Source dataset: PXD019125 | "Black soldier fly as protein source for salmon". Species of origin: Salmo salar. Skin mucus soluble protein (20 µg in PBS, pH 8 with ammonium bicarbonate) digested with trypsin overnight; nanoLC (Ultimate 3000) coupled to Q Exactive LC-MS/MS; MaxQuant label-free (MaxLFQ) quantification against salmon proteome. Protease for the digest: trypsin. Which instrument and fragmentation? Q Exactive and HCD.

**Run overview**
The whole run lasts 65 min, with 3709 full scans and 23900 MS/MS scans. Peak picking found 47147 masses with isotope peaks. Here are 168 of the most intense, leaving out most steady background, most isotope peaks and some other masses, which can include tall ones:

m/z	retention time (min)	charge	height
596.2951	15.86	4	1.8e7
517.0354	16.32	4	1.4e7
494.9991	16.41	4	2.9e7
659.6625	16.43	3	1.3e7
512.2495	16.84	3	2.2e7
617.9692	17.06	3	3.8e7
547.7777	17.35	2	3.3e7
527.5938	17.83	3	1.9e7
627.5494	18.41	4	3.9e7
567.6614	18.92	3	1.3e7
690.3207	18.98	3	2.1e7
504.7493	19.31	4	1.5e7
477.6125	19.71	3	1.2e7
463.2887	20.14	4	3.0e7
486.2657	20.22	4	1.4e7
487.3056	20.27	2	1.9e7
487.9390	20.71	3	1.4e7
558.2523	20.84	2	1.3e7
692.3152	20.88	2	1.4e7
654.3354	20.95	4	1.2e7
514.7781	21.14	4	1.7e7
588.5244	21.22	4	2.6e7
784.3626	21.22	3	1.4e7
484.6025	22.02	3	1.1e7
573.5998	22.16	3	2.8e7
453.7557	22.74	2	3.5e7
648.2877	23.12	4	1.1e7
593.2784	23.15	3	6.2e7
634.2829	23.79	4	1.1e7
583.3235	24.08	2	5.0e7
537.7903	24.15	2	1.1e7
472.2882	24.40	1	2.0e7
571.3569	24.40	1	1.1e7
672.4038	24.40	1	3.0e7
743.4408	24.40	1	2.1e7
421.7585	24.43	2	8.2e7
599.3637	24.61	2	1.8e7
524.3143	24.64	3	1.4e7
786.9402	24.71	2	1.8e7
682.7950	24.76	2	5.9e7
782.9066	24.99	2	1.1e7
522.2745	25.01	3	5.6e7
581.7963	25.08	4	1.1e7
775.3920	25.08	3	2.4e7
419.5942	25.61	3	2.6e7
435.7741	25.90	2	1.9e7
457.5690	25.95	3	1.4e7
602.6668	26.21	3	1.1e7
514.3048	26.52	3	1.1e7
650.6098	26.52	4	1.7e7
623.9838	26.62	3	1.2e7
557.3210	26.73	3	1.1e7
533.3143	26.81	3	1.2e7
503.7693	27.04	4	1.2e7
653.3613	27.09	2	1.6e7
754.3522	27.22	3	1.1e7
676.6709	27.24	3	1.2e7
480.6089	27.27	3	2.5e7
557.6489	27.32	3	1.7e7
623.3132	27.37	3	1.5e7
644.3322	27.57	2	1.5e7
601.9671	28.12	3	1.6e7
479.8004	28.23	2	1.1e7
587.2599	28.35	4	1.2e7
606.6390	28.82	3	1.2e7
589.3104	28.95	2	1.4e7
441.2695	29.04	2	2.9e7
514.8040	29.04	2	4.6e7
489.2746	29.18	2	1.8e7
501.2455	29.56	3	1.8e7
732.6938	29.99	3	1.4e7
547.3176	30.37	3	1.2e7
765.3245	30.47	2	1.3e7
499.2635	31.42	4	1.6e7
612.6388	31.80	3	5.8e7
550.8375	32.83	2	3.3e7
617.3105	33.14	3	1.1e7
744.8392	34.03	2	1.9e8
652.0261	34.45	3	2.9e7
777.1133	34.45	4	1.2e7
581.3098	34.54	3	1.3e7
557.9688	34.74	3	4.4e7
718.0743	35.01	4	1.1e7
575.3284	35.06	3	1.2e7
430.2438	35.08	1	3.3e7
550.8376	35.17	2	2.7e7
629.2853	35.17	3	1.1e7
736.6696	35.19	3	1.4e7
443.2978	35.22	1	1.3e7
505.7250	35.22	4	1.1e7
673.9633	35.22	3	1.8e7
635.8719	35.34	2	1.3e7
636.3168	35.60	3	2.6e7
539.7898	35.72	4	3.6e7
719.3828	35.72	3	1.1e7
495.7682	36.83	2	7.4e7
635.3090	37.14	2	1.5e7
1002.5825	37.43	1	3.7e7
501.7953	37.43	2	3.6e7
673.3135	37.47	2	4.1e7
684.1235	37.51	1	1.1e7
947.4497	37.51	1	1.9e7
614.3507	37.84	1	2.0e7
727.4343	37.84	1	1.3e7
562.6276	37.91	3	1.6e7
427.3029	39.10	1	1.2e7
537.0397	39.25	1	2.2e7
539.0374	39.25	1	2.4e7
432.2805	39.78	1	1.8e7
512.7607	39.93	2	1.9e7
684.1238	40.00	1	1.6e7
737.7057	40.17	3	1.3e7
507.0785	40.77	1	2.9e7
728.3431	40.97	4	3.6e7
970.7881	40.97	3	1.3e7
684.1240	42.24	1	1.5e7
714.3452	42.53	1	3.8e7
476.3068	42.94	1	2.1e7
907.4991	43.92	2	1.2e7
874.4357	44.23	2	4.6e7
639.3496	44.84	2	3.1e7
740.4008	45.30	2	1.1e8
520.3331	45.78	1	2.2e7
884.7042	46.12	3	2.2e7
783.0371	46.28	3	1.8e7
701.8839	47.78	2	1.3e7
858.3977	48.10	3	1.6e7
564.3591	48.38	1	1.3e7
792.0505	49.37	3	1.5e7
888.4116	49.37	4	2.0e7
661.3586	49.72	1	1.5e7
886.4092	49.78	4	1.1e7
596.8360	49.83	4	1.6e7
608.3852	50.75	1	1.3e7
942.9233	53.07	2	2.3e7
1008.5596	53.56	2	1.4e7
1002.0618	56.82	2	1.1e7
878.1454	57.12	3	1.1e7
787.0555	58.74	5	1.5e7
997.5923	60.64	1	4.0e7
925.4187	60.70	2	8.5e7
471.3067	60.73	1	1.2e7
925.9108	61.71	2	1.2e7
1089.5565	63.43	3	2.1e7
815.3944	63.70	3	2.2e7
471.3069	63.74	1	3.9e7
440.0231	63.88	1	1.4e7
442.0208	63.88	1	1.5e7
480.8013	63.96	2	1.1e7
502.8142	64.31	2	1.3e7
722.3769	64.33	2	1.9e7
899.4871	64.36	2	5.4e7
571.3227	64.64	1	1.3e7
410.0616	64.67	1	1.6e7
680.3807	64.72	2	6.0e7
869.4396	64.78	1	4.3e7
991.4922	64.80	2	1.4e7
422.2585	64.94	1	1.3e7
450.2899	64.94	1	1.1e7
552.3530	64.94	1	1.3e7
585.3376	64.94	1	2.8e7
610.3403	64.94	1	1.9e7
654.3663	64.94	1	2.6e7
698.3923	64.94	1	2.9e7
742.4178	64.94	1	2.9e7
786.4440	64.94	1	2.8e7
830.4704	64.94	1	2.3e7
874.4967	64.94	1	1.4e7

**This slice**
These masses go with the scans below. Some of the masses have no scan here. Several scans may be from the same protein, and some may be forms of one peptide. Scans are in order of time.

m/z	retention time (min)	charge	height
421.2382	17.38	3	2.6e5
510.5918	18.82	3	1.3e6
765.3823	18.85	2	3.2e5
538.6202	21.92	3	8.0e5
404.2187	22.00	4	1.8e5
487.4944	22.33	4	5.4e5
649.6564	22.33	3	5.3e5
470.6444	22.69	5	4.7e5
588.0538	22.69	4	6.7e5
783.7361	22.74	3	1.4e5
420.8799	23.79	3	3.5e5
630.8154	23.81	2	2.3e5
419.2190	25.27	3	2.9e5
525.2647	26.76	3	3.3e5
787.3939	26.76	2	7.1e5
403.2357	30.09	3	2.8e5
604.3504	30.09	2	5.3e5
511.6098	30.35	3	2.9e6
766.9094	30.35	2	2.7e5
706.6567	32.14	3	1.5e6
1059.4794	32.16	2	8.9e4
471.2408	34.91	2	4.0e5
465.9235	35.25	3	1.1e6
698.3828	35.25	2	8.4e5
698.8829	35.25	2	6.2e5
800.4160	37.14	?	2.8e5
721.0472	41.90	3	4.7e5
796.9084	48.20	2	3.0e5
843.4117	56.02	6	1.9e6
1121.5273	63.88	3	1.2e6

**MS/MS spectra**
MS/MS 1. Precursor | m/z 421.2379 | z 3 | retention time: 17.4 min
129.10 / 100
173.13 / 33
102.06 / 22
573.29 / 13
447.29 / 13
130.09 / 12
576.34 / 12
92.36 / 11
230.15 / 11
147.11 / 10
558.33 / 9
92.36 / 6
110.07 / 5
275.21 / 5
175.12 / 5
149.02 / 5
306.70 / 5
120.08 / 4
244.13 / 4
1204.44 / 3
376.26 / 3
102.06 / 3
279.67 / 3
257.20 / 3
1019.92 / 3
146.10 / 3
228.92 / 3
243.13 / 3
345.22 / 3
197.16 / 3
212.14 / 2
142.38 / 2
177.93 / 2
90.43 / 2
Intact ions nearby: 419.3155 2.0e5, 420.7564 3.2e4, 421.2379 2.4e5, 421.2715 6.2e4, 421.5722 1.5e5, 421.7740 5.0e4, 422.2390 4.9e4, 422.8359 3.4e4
What each peak is: {"y1 +K": 147.11, "y2 +K": 275.21, "y3 +T": 376.26, "y4 +A": 447.29, "y5 +E": 576.34, "b5": 573.29, "y1-H2O": 129.10, "y1-NH3": 130.09, "y2-H2O": 257.20, "y5-H2O": 558.33, "y5-H2O++": 279.67, "a2": 173.13, "E immonium": 102.06}
Suggested sequence: SLKDELEATKK
P(correct): 0.99

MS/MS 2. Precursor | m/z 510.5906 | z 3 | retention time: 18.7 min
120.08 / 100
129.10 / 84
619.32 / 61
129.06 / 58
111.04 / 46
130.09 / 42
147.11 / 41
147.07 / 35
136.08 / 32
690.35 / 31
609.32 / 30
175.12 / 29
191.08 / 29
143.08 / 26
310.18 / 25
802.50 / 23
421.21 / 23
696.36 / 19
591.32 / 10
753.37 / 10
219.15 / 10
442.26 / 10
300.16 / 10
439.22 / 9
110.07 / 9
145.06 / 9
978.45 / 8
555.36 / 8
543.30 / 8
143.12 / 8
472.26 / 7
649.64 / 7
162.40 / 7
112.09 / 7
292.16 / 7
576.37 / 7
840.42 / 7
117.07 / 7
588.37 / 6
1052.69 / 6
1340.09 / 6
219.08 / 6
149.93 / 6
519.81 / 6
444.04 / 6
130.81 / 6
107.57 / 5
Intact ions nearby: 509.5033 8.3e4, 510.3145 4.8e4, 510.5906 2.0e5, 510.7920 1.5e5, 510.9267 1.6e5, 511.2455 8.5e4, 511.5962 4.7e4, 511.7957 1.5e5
What each peak is: {"y1 +K": 147.11, "y2 +Y": 310.18, "y3 +E": 439.22, "y5 +GL": 609.32, "y6 +S": 696.36, "y7 +G": 753.37, "y8 +S": 840.42, "b5": 619.32, "b6 +A": 690.35, "b10": 978.45, "y1-H2O": 129.10, "y1-NH3": 130.09, "y2-H2O": 292.16, "y3-H2O": 421.21, "y5-H2O": 591.32, "b4-H2O": 472.26, "a2": 219.15, "SG-CO internal": 117.07, "SG internal": 145.06, "GLE internal": 300.16, "R-NH3 immonium": 112.09, "F immonium": 120.08, "Y immonium": 136.08}
Suggested sequence: FVRSEASGSGLEYK
P(correct): 0.99

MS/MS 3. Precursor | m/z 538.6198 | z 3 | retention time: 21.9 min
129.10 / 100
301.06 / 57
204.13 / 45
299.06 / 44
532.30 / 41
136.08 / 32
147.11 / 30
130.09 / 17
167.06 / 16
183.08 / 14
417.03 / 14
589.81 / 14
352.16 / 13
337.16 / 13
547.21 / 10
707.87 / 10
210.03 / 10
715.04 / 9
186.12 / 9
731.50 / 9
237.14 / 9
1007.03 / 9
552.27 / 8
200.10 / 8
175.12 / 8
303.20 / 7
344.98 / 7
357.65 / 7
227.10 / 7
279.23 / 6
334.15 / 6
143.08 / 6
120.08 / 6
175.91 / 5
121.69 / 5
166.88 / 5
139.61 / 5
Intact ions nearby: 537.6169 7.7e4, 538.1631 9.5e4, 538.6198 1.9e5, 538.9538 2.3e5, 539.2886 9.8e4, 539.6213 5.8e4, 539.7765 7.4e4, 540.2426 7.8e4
What each peak is: {"y1 +K": 147.11, "y2 +G": 204.13, "y3 +V": 303.20, "y10++": 532.30, "y11++ +D": 589.81, "y13++ +HV": 707.87, "b2 +AQ": 200.10, "b3 +H": 337.16, "y1-H2O": 129.10, "y1-NH3": 130.09, "y2-H2O": 186.12, "b2-NH3": 183.08, "HVD internal": 352.16}
Suggested sequence: AQHVDLRATMSTVGK
P(correct): 0.99

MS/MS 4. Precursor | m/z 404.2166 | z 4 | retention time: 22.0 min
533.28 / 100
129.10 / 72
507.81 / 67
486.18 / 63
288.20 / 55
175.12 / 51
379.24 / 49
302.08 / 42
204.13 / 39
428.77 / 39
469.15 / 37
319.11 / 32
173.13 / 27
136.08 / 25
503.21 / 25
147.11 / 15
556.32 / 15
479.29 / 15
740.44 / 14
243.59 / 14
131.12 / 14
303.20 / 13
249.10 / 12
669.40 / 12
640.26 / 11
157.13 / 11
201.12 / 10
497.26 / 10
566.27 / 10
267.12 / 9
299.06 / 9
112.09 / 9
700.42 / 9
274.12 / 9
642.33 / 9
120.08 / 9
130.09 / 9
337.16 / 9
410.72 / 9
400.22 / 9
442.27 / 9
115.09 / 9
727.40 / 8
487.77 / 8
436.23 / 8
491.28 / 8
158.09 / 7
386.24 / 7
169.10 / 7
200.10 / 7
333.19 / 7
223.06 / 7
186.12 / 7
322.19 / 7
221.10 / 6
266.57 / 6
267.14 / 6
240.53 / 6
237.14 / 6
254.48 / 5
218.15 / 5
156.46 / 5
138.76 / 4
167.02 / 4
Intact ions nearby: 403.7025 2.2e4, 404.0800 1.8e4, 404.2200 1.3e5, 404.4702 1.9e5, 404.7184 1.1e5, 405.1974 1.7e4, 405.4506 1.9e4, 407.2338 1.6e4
The same neutral mass as scan 3, at another charge and at about the same time. Shared peaks include that scan's b2, b3, y1, y2 and y3.
What each peak is: {"y1 +K": 147.11, "y2 +G": 204.13, "y3 +V": 303.20, "y5 +ST": 491.28, "b2 +AQ": 200.10, "b3 +H": 337.16, "b4 +V": 436.23, "b7++ +DLR": 410.72, "y1-H2O": 129.10, "y1-NH3": 130.09, "y2-H2O": 186.12, "y4-H2O": 386.24, "y5-H2O++": 237.14, "b9-H2O++": 487.77, "R-NH3 immonium": 112.09}
Suggested sequence: AQHVDLRATMSTVGK
P(correct): 0.90

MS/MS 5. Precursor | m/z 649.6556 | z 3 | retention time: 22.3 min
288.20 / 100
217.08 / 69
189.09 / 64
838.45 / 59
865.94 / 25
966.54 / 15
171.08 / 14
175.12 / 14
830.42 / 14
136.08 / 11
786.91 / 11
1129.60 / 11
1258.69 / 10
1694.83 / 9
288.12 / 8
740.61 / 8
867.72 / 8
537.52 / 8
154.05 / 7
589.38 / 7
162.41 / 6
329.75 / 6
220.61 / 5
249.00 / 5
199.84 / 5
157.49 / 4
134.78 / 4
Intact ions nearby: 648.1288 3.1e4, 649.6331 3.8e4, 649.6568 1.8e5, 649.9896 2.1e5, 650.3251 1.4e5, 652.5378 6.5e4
What each peak is: {"y1 +R": 175.12, "y2 +L": 288.20, "y7": 838.45, "y8 +K": 966.54, "y9 +Y": 1129.60, "y14++": 786.91, "y15++ +S": 830.42, "y16++ +A": 865.94, "b2 +SE": 217.08, "b3 +A": 288.12, "a2": 189.09, "Y immonium": 136.08}
Suggested sequence: SEASGSGLEYKAQHVDLR
P(correct): 0.90

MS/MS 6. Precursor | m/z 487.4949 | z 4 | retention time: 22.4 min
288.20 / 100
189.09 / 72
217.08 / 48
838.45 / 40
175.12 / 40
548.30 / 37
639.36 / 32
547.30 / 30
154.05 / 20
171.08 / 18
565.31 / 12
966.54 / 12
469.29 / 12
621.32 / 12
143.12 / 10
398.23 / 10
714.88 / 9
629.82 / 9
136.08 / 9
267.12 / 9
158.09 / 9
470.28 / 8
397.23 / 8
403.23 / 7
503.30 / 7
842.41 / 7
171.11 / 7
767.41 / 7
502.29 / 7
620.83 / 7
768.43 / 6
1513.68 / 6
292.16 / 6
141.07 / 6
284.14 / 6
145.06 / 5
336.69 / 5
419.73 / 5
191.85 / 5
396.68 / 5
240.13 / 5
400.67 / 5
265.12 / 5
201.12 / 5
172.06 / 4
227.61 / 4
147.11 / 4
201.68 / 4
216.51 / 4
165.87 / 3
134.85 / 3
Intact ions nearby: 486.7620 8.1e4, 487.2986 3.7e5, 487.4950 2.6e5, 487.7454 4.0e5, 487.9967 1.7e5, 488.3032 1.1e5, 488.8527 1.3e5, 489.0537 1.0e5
Same neutral mass as scan 5, at another charge and at about the same time. Recurring here: scan 5's b2, y1, y2, y7 and y8.
What each peak is: {"y1 +R": 175.12, "y2 +L": 288.20, "y3 +D": 403.23, "y4 +V": 502.29, "y5 +H": 639.36, "y6 +Q": 767.41, "y7 +A": 838.45, "y7++": 419.73, "y8 +K": 966.54, "y9++ +Y": 565.31, "y10++ +E": 629.82, "y12++ +GL": 714.88, "b2 +SE": 217.08, "y1-NH3": 158.09, "y10-H2O++": 620.83, "y10-NH3++": 621.32, "a2": 189.09, "GL-CO internal": 143.12, "SG internal": 145.06, "GL internal": 171.11, "YK internal": 292.16, "Y immonium": 136.08}
Suggested sequence: SEASGSGLEYKAQHVDLR
P(correct): 0.99

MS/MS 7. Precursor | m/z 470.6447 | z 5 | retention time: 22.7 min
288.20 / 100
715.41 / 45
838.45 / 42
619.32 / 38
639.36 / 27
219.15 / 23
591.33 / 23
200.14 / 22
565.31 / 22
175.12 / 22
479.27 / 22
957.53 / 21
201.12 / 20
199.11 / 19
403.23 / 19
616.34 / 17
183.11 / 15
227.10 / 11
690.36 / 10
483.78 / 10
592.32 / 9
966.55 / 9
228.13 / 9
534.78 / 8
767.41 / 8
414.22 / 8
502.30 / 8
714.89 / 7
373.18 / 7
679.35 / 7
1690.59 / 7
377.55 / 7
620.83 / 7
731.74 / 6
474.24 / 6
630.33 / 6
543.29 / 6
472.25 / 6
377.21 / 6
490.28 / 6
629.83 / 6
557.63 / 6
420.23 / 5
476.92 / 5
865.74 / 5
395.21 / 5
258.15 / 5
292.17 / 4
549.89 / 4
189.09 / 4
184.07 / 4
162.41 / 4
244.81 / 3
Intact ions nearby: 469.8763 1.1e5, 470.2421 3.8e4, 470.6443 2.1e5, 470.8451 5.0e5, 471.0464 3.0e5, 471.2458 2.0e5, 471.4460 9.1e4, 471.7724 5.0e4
Against scan 6, this peptide measures about 402.24 Da heavier. The peaks in common include that scan's y4, y5, y6, y7, y8, y9++, y10++ and y12++. Shifted by that mass: scan 6's b2 to 619.32 (b5 here).
What each peak is: {"y1 +R": 175.12, "y2 +L": 288.20, "y3 +D": 403.23, "y4 +V": 502.30, "y5 +H": 639.36, "y6 +Q": 767.41, "y7 +A": 838.45, "y8 +K": 966.55, "y8++": 483.78, "y9++ +Y": 565.31, "y9+++": 377.21, "y10++ +E": 629.83, "y12++ +GL": 714.89, "y12+++": 476.92, "b4": 490.28, "b5 +E": 619.32, "b6 +A": 690.36, "y10-H2O++": 620.83, "a2": 219.15, "a5": 591.33, "KA internal": 200.14, "SGL internal": 258.15, "YK internal": 292.17, "RSE internal": 373.18, "VRSE internal": 472.25, "y9+++ isotope": 377.55, "y10++ isotope": 630.33}
Suggested sequence: FVRSEASGSGLEYKAQHVDLR
P(correct): 0.99

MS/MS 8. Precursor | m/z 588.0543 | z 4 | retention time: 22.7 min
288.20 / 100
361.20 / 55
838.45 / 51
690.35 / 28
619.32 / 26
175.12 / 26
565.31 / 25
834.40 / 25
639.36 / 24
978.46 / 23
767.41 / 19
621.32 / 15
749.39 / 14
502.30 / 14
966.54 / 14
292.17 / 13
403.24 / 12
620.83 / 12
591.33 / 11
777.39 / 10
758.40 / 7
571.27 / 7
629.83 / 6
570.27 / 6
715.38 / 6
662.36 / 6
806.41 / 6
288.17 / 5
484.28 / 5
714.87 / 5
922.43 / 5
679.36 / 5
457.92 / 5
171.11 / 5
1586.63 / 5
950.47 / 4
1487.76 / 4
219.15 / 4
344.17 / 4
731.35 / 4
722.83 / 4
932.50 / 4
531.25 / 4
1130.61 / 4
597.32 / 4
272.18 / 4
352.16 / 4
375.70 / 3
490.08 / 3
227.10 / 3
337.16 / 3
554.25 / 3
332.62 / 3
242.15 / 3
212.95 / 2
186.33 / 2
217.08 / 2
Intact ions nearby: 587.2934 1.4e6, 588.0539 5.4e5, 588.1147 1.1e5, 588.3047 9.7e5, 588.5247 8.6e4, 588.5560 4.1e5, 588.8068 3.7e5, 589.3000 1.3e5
Same neutral mass as scan 7, at another charge and at about the same time. Recurring here: scan 7's y4, y5, y6, y7, y8, y9++, y10++ and y12++.
What each peak is: {"y1 +R": 175.12, "y2 +L": 288.20, "y4 +VD": 502.30, "y5 +H": 639.36, "y6 +Q": 767.41, "y7 +A": 838.45, "y8 +K": 966.54, "y9++ +Y": 565.31, "y10++ +E": 629.83, "y11+++ +L": 457.92, "y12++ +G": 714.87, "y13++ +S": 758.40, "b5": 619.32, "b6 +A": 690.35, "b7 +S": 777.39, "b8 +G": 834.40, "b10 +SG": 978.46, "y4-H2O": 484.28, "y6-NH3++": 375.70, "y10-H2O++": 620.83, "y10-NH3++": 621.32, "y13-H2O++": 749.39, "a2": 219.15, "a5": 591.33, "a6": 662.36, "a8": 806.41, "a10": 950.47, "GL internal": 171.11, "SE internal": 217.08, "YK internal": 292.17, "AQH internal": 337.16, "HVD internal": 352.16, "y12++ isotope": 715.38}
Suggested sequence: FVRSEASGSGLEYKAQHVDLR
P(correct): 0.99

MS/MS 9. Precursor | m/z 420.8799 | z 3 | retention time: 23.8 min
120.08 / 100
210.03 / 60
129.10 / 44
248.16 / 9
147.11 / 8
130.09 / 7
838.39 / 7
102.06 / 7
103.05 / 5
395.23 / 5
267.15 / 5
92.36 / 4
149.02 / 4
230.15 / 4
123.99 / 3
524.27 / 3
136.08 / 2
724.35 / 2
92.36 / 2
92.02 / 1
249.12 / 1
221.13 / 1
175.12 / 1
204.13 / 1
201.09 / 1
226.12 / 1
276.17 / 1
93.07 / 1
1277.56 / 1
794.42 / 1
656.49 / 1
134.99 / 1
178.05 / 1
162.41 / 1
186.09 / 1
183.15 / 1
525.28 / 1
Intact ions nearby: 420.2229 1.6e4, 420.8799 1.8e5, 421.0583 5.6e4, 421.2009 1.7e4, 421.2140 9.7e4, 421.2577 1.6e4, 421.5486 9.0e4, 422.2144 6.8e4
What each peak is: {"y1 +K": 147.11, "y2 +T": 248.16, "y3 +F": 395.23, "y4 +E": 524.27, "y6 +AE": 724.35, "y7 +N": 838.39, "y1-H2O": 129.10, "y1-NH3": 130.09, "y2-H2O": 230.15, "a2": 267.15, "NA internal": 186.09, "AE internal": 201.09, "FT-CO internal": 221.13, "FT internal": 249.12, "FK internal": 276.17, "E immonium": 102.06, "F immonium": 120.08}
Suggested sequence: FFKNAEEFTK
P(correct): 0.98

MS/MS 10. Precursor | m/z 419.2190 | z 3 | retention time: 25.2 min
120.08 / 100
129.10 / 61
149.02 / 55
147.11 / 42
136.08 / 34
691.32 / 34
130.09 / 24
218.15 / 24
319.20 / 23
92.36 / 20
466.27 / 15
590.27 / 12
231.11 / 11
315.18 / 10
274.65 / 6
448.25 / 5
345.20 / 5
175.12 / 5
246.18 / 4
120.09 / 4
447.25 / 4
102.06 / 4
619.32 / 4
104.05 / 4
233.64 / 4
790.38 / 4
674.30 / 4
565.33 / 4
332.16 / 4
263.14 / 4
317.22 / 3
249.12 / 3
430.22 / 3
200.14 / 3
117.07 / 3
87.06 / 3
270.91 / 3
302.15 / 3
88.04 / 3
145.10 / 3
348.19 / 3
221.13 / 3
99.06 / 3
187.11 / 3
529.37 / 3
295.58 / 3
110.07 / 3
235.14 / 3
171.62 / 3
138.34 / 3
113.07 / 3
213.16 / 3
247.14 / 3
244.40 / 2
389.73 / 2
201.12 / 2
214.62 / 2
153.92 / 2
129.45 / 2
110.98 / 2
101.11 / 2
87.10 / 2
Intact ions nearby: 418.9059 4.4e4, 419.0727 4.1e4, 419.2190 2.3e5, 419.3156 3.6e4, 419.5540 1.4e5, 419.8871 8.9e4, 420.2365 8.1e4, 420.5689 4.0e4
What each peak is: {"y1 +K": 147.11, "y2 +A": 218.15, "y3 +T": 319.20, "y4 +F": 466.27, "y4++": 233.64, "y5 +V": 565.33, "b3 +TGR": 315.18, "b6 +NFD": 691.32, "b7 +V": 790.38, "y1-H2O": 129.10, "y1-NH3": 130.09, "y2-H2O": 200.14, "y2-NH3": 201.12, "y4-H2O": 448.25, "FT-CO internal": 221.13, "FT-H2O internal": 231.11, "VF internal": 247.14, "FT internal": 249.12, "VFT internal": 348.19, "N immonium": 87.06, "D immonium": 88.04, "K immonium": 101.11, "F immonium": 120.08}
Suggested sequence: TGRNFDVFTAK
P(correct): 0.99

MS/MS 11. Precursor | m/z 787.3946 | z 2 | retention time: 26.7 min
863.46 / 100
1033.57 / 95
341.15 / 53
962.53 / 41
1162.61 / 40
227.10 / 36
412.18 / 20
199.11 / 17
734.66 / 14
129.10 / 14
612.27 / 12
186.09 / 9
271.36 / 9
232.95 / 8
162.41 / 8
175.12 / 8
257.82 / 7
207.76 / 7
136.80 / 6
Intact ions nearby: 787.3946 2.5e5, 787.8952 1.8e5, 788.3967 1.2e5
What each peak is: {"y1 +R": 175.12, "y8": 863.46, "y9 +V": 962.53, "y10 +A": 1033.57, "y11 +E": 1162.61, "b2 +PE": 227.10, "b3 +N": 341.15, "b4 +A": 412.18, "b6 +EA": 612.27, "a2": 199.11, "NA internal": 186.09}
Suggested sequence: PENAEAVSATLTTNR
P(correct): 0.99

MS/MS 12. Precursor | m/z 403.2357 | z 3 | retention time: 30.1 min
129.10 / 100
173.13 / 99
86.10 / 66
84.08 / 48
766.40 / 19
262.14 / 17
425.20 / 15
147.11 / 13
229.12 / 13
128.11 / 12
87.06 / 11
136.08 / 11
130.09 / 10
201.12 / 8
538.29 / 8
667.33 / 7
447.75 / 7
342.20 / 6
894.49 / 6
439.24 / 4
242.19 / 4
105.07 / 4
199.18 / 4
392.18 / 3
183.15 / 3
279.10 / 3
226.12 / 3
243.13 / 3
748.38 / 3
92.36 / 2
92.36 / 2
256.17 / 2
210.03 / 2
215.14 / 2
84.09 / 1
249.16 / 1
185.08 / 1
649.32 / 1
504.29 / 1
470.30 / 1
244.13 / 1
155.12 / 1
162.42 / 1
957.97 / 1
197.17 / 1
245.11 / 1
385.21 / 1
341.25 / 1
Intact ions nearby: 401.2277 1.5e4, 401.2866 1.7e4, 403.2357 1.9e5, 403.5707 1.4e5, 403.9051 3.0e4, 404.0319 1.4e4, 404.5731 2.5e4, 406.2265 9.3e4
What each peak is: {"y1 +K": 147.11, "y2 +D": 262.14, "y3 +Y": 425.20, "y4 +L": 538.29, "y5 +E": 667.33, "y6 +V": 766.40, "y7 +K": 894.49, "y7++": 447.75, "y8++ +I": 504.29, "b2 +SI": 201.12, "y1-H2O": 129.10, "y1-NH3": 130.09, "y2-H2O": 244.13, "y2-NH3": 245.11, "y5-H2O": 649.32, "y6-H2O": 748.38, "y7-NH3++": 439.24, "a2": 173.13, "EL-CO internal": 215.14, "VE internal": 229.12, "IK internal": 242.19, "EL internal": 243.13, "YD internal": 279.10, "IKV internal": 341.25, "VEL internal": 342.20, "LYD internal": 392.18, "IKVE internal": 470.30, "K-NH3 immonium": 84.08, "L/I immonium": 86.10, "Y immonium": 136.08}
Suggested sequence: SIIKVELYDK
P(correct): 0.99

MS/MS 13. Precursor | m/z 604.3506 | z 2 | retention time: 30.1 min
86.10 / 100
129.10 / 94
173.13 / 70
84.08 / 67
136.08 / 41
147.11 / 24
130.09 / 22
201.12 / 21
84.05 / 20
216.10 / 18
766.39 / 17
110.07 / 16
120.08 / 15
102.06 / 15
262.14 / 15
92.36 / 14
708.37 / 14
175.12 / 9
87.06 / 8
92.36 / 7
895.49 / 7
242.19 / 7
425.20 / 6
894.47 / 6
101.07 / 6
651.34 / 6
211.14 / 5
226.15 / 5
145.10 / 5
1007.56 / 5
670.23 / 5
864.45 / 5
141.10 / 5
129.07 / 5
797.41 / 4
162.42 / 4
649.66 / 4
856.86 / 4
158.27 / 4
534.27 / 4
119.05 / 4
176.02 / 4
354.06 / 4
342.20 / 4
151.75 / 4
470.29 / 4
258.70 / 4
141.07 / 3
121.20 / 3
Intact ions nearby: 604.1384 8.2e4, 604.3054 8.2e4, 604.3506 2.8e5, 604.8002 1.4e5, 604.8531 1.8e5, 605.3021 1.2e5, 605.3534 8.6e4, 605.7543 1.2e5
The same neutral mass as scan 12, in a different charge state and at about the same time. Recurring here: that scan's b2, y1, y2, y3 and y6.
What each peak is: {"y1 +K": 147.11, "y2 +D": 262.14, "y3 +Y": 425.20, "y6 +VEL": 766.39, "y8 +IK": 1007.56, "b2 +SI": 201.12, "y1-H2O": 129.10, "y1-NH3": 130.09, "a2": 173.13, "IK internal": 242.19, "VEL internal": 342.20, "E-H2O immonium": 84.05, "L/I immonium": 86.10, "E immonium": 102.06, "Y immonium": 136.08}
Suggested sequence: SIIKVELYDK
P(correct): 0.98

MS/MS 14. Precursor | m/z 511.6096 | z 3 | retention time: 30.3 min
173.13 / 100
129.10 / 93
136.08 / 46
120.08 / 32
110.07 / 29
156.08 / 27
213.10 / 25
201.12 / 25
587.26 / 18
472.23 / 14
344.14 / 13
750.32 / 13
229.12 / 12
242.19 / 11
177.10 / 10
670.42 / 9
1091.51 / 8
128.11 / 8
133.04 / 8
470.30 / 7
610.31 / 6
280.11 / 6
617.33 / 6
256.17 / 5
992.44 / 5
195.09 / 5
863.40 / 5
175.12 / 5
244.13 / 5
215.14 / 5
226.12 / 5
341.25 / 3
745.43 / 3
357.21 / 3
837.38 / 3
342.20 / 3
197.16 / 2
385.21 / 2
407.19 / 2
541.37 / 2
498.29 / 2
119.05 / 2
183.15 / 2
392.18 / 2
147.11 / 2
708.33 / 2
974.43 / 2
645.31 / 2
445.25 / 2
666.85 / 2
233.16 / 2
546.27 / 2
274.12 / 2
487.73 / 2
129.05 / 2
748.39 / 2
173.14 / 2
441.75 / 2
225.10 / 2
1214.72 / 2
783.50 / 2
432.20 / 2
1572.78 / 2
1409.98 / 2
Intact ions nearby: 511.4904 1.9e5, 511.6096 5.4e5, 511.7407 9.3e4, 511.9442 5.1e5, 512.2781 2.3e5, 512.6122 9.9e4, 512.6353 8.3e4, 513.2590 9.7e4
Relative to scan 13, the neutral mass is about 325.12 Da heavier. Recurring here: scan 13's b2. Moved by the same mass: scan 13's y1 to 472.23 (y4 here), y2 to 587.26 (y5 here), y3 to 750.32 (y6 here), y6 to 1091.51 (y9 here).
What each peak is: {"y1 +H": 156.08, "y2 +G": 213.10, "y3 +M": 344.14, "y4 +K": 472.23, "y5 +D": 587.26, "y6 +Y": 750.32, "y7 +L": 863.40, "y8 +E": 992.44, "y9 +V": 1091.51, "y9++": 546.27, "y10++ +K": 610.31, "y11++ +I": 666.85, "b2 +SI": 201.12, "b5 +IKV": 541.37, "b6 +E": 670.42, "b7 +L": 783.50, "y2-H2O": 195.09, "y8-H2O": 974.43, "y8-H2O++": 487.73, "a2": 173.13, "VE internal": 229.12, "IK internal": 242.19, "DK internal": 244.13, "IKV internal": 341.25, "VEL internal": 342.20, "KVE internal": 357.21, "LYD internal": 392.18, "YDK internal": 407.19, "IKVE internal": 470.30, "H immonium": 110.07, "Y immonium": 136.08}
Suggested sequence: SIIKVELYDKMGH
P(correct): 0.99

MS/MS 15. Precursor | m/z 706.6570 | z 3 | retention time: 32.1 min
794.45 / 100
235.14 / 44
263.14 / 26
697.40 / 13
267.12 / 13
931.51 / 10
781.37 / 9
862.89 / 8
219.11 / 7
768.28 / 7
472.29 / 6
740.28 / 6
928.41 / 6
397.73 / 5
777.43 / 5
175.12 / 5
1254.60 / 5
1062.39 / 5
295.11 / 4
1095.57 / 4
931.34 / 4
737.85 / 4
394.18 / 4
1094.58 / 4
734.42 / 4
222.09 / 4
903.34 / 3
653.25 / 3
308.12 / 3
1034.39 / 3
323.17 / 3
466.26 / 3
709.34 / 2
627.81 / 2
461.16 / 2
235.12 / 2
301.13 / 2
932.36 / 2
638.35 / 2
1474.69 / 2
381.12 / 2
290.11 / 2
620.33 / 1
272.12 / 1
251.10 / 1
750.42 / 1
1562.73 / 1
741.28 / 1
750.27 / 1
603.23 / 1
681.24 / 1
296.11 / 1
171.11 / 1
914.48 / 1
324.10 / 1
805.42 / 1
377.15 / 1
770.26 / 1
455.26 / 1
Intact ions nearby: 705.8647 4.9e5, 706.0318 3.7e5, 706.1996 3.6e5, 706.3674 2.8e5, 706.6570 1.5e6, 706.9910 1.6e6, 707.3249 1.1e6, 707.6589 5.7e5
What each peak is: {"y1 +R": 175.12, "y4 +PTV": 472.29, "y6 +PQ": 697.40, "y7 +P": 794.45, "y7++": 397.73, "y8 +H": 931.51, "y8++": 466.26, "y9 +Y": 1094.58, "y10 +C[Carbamidomethyl]": 1254.60, "y10++": 627.81, "y11++ +Y": 709.34, "y12 +G": 1474.69, "y12++": 737.85, "y13++ +S": 781.37, "y14++ +Y": 862.89, "y15++ +M": 928.41, "b2 +VY": 263.14, "b3 +M": 394.18, "y4-NH3": 455.26, "y7-NH3": 777.43, "y8-NH3": 914.48, "a2": 235.14, "HP internal": 235.12, "YS internal": 251.10, "YM-CO internal": 267.12, "YSG-H2O internal": 290.11, "YM internal": 295.11, "YC[Carbamidomethyl]-CO internal": 296.11, "YH internal": 301.13, "YSG internal": 308.12, "PPQ internal": 323.17, "YC[Carbamidomethyl] internal": 324.10, "GYC[Carbamidomethyl] internal": 381.12, "C[Carbamidomethyl]YH internal": 461.16}
Suggested sequence: VYMYSGYC[Carbamidomethyl]YHPPQPTVR
P(correct): 0.99

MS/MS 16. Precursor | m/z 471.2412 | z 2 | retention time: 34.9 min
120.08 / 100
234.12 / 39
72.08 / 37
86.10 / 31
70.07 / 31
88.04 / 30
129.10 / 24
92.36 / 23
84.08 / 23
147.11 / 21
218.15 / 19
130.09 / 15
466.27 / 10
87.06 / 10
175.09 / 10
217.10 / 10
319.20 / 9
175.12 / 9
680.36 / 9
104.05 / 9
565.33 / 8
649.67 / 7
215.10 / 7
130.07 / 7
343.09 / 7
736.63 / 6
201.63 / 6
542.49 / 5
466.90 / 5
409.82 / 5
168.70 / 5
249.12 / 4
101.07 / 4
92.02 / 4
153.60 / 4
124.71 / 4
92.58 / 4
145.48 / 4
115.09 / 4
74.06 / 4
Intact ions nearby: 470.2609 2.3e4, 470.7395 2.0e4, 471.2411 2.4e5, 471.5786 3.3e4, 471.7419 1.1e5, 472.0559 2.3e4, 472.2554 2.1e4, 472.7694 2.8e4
Compared with scan 10, the neutral mass is about 314.17 Da lighter. The peaks in common include scan 10's y1, y2, y3, y4 and y5.
What each peak is: {"y1 +K": 147.11, "y2 +A": 218.15, "y3 +T": 319.20, "y4 +F": 466.27, "y5 +V": 565.33, "y6 +D": 680.36, "y1-H2O": 129.10, "y1-NH3": 130.09, "a1": 87.06, "a2": 234.12, "DV internal": 215.10, "FT internal": 249.12, "V immonium": 72.08, "T immonium": 74.06, "K-NH3 immonium": 84.08, "D immonium": 88.04, "F immonium": 120.08}
Suggested sequence: NFDVFTAK
P(correct): 0.99

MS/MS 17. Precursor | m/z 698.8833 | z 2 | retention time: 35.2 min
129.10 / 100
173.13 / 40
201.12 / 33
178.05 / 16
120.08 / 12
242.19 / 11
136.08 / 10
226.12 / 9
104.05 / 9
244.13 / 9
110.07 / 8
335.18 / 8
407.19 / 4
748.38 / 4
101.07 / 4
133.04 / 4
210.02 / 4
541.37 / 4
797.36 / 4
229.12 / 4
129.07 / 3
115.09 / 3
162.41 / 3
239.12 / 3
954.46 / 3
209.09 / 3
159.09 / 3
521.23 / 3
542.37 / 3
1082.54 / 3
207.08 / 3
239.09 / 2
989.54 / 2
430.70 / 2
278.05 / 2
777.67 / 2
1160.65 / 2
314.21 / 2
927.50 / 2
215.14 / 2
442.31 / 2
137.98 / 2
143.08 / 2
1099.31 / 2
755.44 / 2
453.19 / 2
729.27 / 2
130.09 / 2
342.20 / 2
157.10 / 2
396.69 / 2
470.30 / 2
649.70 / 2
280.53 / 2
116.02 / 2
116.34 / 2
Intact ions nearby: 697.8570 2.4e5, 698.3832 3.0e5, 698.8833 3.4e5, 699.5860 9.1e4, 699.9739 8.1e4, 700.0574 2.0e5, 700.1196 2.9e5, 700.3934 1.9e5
What each peak is: {"y2 +MG": 207.08, "y3 +K": 335.18, "y8": 954.46, "b2 +SI": 201.12, "b3 +I": 314.21, "b4 +K": 442.31, "b5 +V": 541.37, "a2": 173.13, "VEL internal": 342.20, "YDK internal": 407.19, "IKVE internal": 470.30, "M immonium": 104.05, "Y immonium": 136.08}
Suggested sequence: SIIKVELYDKMG isolated at M+1
P(correct): 0.99

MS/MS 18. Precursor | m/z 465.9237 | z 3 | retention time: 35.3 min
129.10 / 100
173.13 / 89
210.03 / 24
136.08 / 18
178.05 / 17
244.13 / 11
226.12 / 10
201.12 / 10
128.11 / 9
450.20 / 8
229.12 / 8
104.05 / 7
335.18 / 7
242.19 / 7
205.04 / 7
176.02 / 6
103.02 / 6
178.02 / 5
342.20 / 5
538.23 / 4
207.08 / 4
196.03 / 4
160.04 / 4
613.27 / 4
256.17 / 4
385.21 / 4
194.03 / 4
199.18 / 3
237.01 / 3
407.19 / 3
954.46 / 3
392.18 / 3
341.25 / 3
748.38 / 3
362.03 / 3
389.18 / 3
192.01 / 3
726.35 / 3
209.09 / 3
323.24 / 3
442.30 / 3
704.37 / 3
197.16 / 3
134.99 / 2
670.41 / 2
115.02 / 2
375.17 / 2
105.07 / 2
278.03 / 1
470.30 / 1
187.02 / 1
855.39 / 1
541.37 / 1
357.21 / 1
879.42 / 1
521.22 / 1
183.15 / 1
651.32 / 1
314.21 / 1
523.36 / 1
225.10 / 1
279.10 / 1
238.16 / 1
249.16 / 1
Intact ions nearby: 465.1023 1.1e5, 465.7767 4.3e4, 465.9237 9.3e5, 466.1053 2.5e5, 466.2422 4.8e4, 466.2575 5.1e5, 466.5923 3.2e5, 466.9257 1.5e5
Against scan 14, this peptide measures about 137.06 Da lighter. Shared peaks include scan 14's b2, b5 and b6. Shifted by that mass: scan 14's y3 to 207.08 (y2 here), y4 to 335.18 (y3 here), y5 to 450.20 (y4 here), y6 to 613.27 (y5 here), y7 to 726.35 (y6 here).
What each peak is: {"y2 +MG": 207.08, "y3 +K": 335.18, "y4 +D": 450.20, "y5 +Y": 613.27, "y6 +L": 726.35, "y7 +E": 855.39, "y8 +V": 954.46, "b2 +SI": 201.12, "b3 +I": 314.21, "b4 +K": 442.30, "b5 +V": 541.37, "b6 +E": 670.41, "b5-H2O": 523.36, "a2": 173.13, "IKV internal": 341.25, "VEL internal": 342.20, "KVE internal": 357.21, "DKM internal": 375.17, "LYD internal": 392.18, "YDK internal": 407.19, "IKVE internal": 470.30, "ELYD internal": 521.22, "YDKM internal": 538.23, "M immonium": 104.05, "Y immonium": 136.08}
Suggested sequence: SIIKVELYDKMG
P(correct): 0.99

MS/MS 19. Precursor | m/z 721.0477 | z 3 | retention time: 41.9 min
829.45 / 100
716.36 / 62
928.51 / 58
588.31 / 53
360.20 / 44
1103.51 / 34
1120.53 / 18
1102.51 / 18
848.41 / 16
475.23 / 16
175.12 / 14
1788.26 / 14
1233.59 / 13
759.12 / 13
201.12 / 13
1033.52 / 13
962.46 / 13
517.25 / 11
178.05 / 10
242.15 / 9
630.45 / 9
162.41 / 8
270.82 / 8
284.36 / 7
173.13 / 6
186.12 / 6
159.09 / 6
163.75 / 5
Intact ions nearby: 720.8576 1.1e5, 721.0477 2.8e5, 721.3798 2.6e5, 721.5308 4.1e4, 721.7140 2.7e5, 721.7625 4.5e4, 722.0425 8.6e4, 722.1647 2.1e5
What each peak is: {"y1 +R": 175.12, "y3 +NA": 360.20, "y4 +D": 475.23, "y5 +I": 588.31, "y6 +Q": 716.36, "y7 +L": 829.45, "y8 +V": 928.51, "b8": 848.41, "b9 +N": 962.46, "b10++ +A": 517.25, "b11 +S": 1120.53, "b12 +L": 1233.59, "b11-H2O": 1102.51, "b11-NH3": 1103.51, "SL-CO internal": 173.13, "SL internal": 201.12, "LQ internal": 242.15}
Suggested sequence: KVFDATADNASLVLQIDNAR
P(correct): 0.99

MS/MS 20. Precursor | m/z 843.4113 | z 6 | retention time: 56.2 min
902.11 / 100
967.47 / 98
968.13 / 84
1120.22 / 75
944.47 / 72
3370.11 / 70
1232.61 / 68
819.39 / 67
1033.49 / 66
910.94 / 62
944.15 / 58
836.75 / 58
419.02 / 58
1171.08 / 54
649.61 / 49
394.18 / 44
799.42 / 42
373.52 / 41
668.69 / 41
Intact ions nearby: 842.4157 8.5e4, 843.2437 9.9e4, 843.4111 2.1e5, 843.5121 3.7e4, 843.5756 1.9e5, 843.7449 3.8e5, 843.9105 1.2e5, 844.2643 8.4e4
What each peak is: nothing assigned
Suggested sequence: no reliable match

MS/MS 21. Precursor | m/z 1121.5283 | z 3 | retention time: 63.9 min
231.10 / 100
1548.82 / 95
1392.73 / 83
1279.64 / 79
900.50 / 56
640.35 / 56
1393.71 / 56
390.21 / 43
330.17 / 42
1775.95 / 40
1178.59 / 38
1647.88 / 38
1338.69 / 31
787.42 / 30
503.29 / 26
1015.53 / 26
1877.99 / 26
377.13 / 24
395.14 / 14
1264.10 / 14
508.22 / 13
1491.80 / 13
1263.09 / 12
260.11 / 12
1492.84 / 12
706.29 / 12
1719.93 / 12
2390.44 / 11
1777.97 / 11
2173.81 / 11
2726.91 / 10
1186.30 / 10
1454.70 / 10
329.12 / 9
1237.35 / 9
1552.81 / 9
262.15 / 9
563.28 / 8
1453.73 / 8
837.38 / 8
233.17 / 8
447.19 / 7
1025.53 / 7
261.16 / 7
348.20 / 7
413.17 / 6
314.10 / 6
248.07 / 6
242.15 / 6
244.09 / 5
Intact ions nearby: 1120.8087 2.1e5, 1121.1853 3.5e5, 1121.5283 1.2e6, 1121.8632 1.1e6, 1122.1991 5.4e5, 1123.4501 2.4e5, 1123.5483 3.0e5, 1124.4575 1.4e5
What each peak is: {"y2 +SR": 262.15, "y3 +Q": 390.21, "y4 +I": 503.29, "y5 +H": 640.35, "y6 +F": 787.42, "y7 +L": 900.50, "y8 +D": 1015.53, "y9 +Y": 1178.59, "y10 +T": 1279.64, "y11 +L": 1392.73, "y12 +V": 1491.80, "y13 +G": 1548.82, "y14 +V": 1647.88, "y16 +GA": 1775.95, "y23++": 1263.09, "b2 +TE": 231.10, "b3 +V": 330.17, "b7": 837.38, "b6-H2O": 706.29, "FI-CO internal": 233.17, "IQ internal": 242.15, "C[Carbamidomethyl]S internal": 248.07, "VC[Carbamidomethyl] internal": 260.11, "FI internal": 261.16, "C[Carbamidomethyl]SF-H2O internal": 377.13, "C[Carbamidomethyl]SF internal": 395.14, "C[Carbamidomethyl]SFI internal": 508.22}
Suggested sequence: TEVC[Carbamidomethyl]SFIMDDDTATGAVGVLTYDLFHIQSR isolated at M+1
P(correct): 0.99

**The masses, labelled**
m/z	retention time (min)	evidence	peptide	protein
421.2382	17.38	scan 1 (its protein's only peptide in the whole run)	SLKDELEATKK	BAP31 (rests on one peptide)
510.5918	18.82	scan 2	FVRSEASGSGLEYK	Bryoporin isoform X1 (A0A1S3S5K1)
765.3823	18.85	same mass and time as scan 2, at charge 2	FVRSEASGSGLEYK	Bryoporin isoform X1 (A0A1S3S5K1)
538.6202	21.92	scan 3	AQHVDLRATMSTVGK	Bryoporin isoform X1 (A0A1S3S5K1)
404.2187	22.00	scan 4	AQHVDLRATMSTVGK	Bryoporin isoform X1 (A0A1S3S5K1)
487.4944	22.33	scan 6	SEASGSGLEYKAQHVDLR	Bryoporin isoform X1 (A0A1S3S5K1)
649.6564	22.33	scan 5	SEASGSGLEYKAQHVDLR	Bryoporin isoform X1 (A0A1S3S5K1)
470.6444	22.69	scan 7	FVRSEASGSGLEYKAQHVDLR	Bryoporin isoform X1 (A0A1S3S5K1)
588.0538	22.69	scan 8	FVRSEASGSGLEYKAQHVDLR	Bryoporin isoform X1 (A0A1S3S5K1)
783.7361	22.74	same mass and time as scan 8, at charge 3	FVRSEASGSGLEYKAQHVDLR	Bryoporin isoform X1 (A0A1S3S5K1)
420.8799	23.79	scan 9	FFKNAEEFTK	E2 ubiquitin-conjugating enzyme (A0A1S3KX24)
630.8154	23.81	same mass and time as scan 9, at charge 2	FFKNAEEFTK	E2 ubiquitin-conjugating enzyme (A0A1S3KX24)
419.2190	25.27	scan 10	TGRNFDVFTAK	CYTB
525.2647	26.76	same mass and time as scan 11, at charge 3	PENAEAVSATLTTNR	Bryoporin isoform X1 (A0A1S3S5K1)
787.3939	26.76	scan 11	PENAEAVSATLTTNR	Bryoporin isoform X1 (A0A1S3S5K1)
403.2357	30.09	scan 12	SIIKVELYDK	Bryoporin isoform X1 (A0A1S3S5K1)
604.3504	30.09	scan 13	SIIKVELYDK	Bryoporin isoform X1 (A0A1S3S5K1)
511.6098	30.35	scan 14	SIIKVELYDKMGH	Bryoporin isoform X1 (A0A1S3S5K1)
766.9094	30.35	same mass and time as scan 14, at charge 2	SIIKVELYDKMGH	Bryoporin isoform X1 (A0A1S3S5K1)
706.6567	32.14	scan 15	VYMYSGYC[Carbamidomethyl]YHPPQPTVR	Bryoporin isoform X1 (A0A1S3S5K1)
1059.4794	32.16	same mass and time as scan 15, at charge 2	VYMYSGYC[Carbamidomethyl]YHPPQPTVR	Bryoporin isoform X1 (A0A1S3S5K1)
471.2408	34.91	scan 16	NFDVFTAK	CYTB
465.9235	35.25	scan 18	SIIKVELYDKMG	Bryoporin isoform X1 (A0A1S3S5K1)
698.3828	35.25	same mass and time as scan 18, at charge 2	SIIKVELYDKMG	Bryoporin isoform X1 (A0A1S3S5K1)
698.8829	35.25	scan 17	SIIKVELYDKMG isolated at M+1	Bryoporin isoform X1 (A0A1S3S5K1)
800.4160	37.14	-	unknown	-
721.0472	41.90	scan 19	KVFDATADNASLVLQIDNAR	Keratin, type I cytoskeletal 18 (A0A1S3P782) (or a close relative)
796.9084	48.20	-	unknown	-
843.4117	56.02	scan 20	unknown	-
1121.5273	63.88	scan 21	TEVC[Carbamidomethyl]SFIMDDDTATGAVGVLTYDLFHIQSR isolated at M+1	Bryoporin isoform X1 (A0A1S3S5K1)

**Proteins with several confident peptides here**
- Scans 2, 3, 4, 5, 6, 7, 8, 11, 12, 13, 14, 15, 17, 18 and 21: 10 peptides of Bryoporin isoform X1 (LOC106607309, A0A1S3S5K1). These scans cover residues 62-76, 96-112, 116-145 and 196-237 of its 237 residues.
- Scans 10 and 16: 2 peptides of Cystatin-B (CYTB, B5X6W2). These scans cover residues 32-42 of its 99 residues.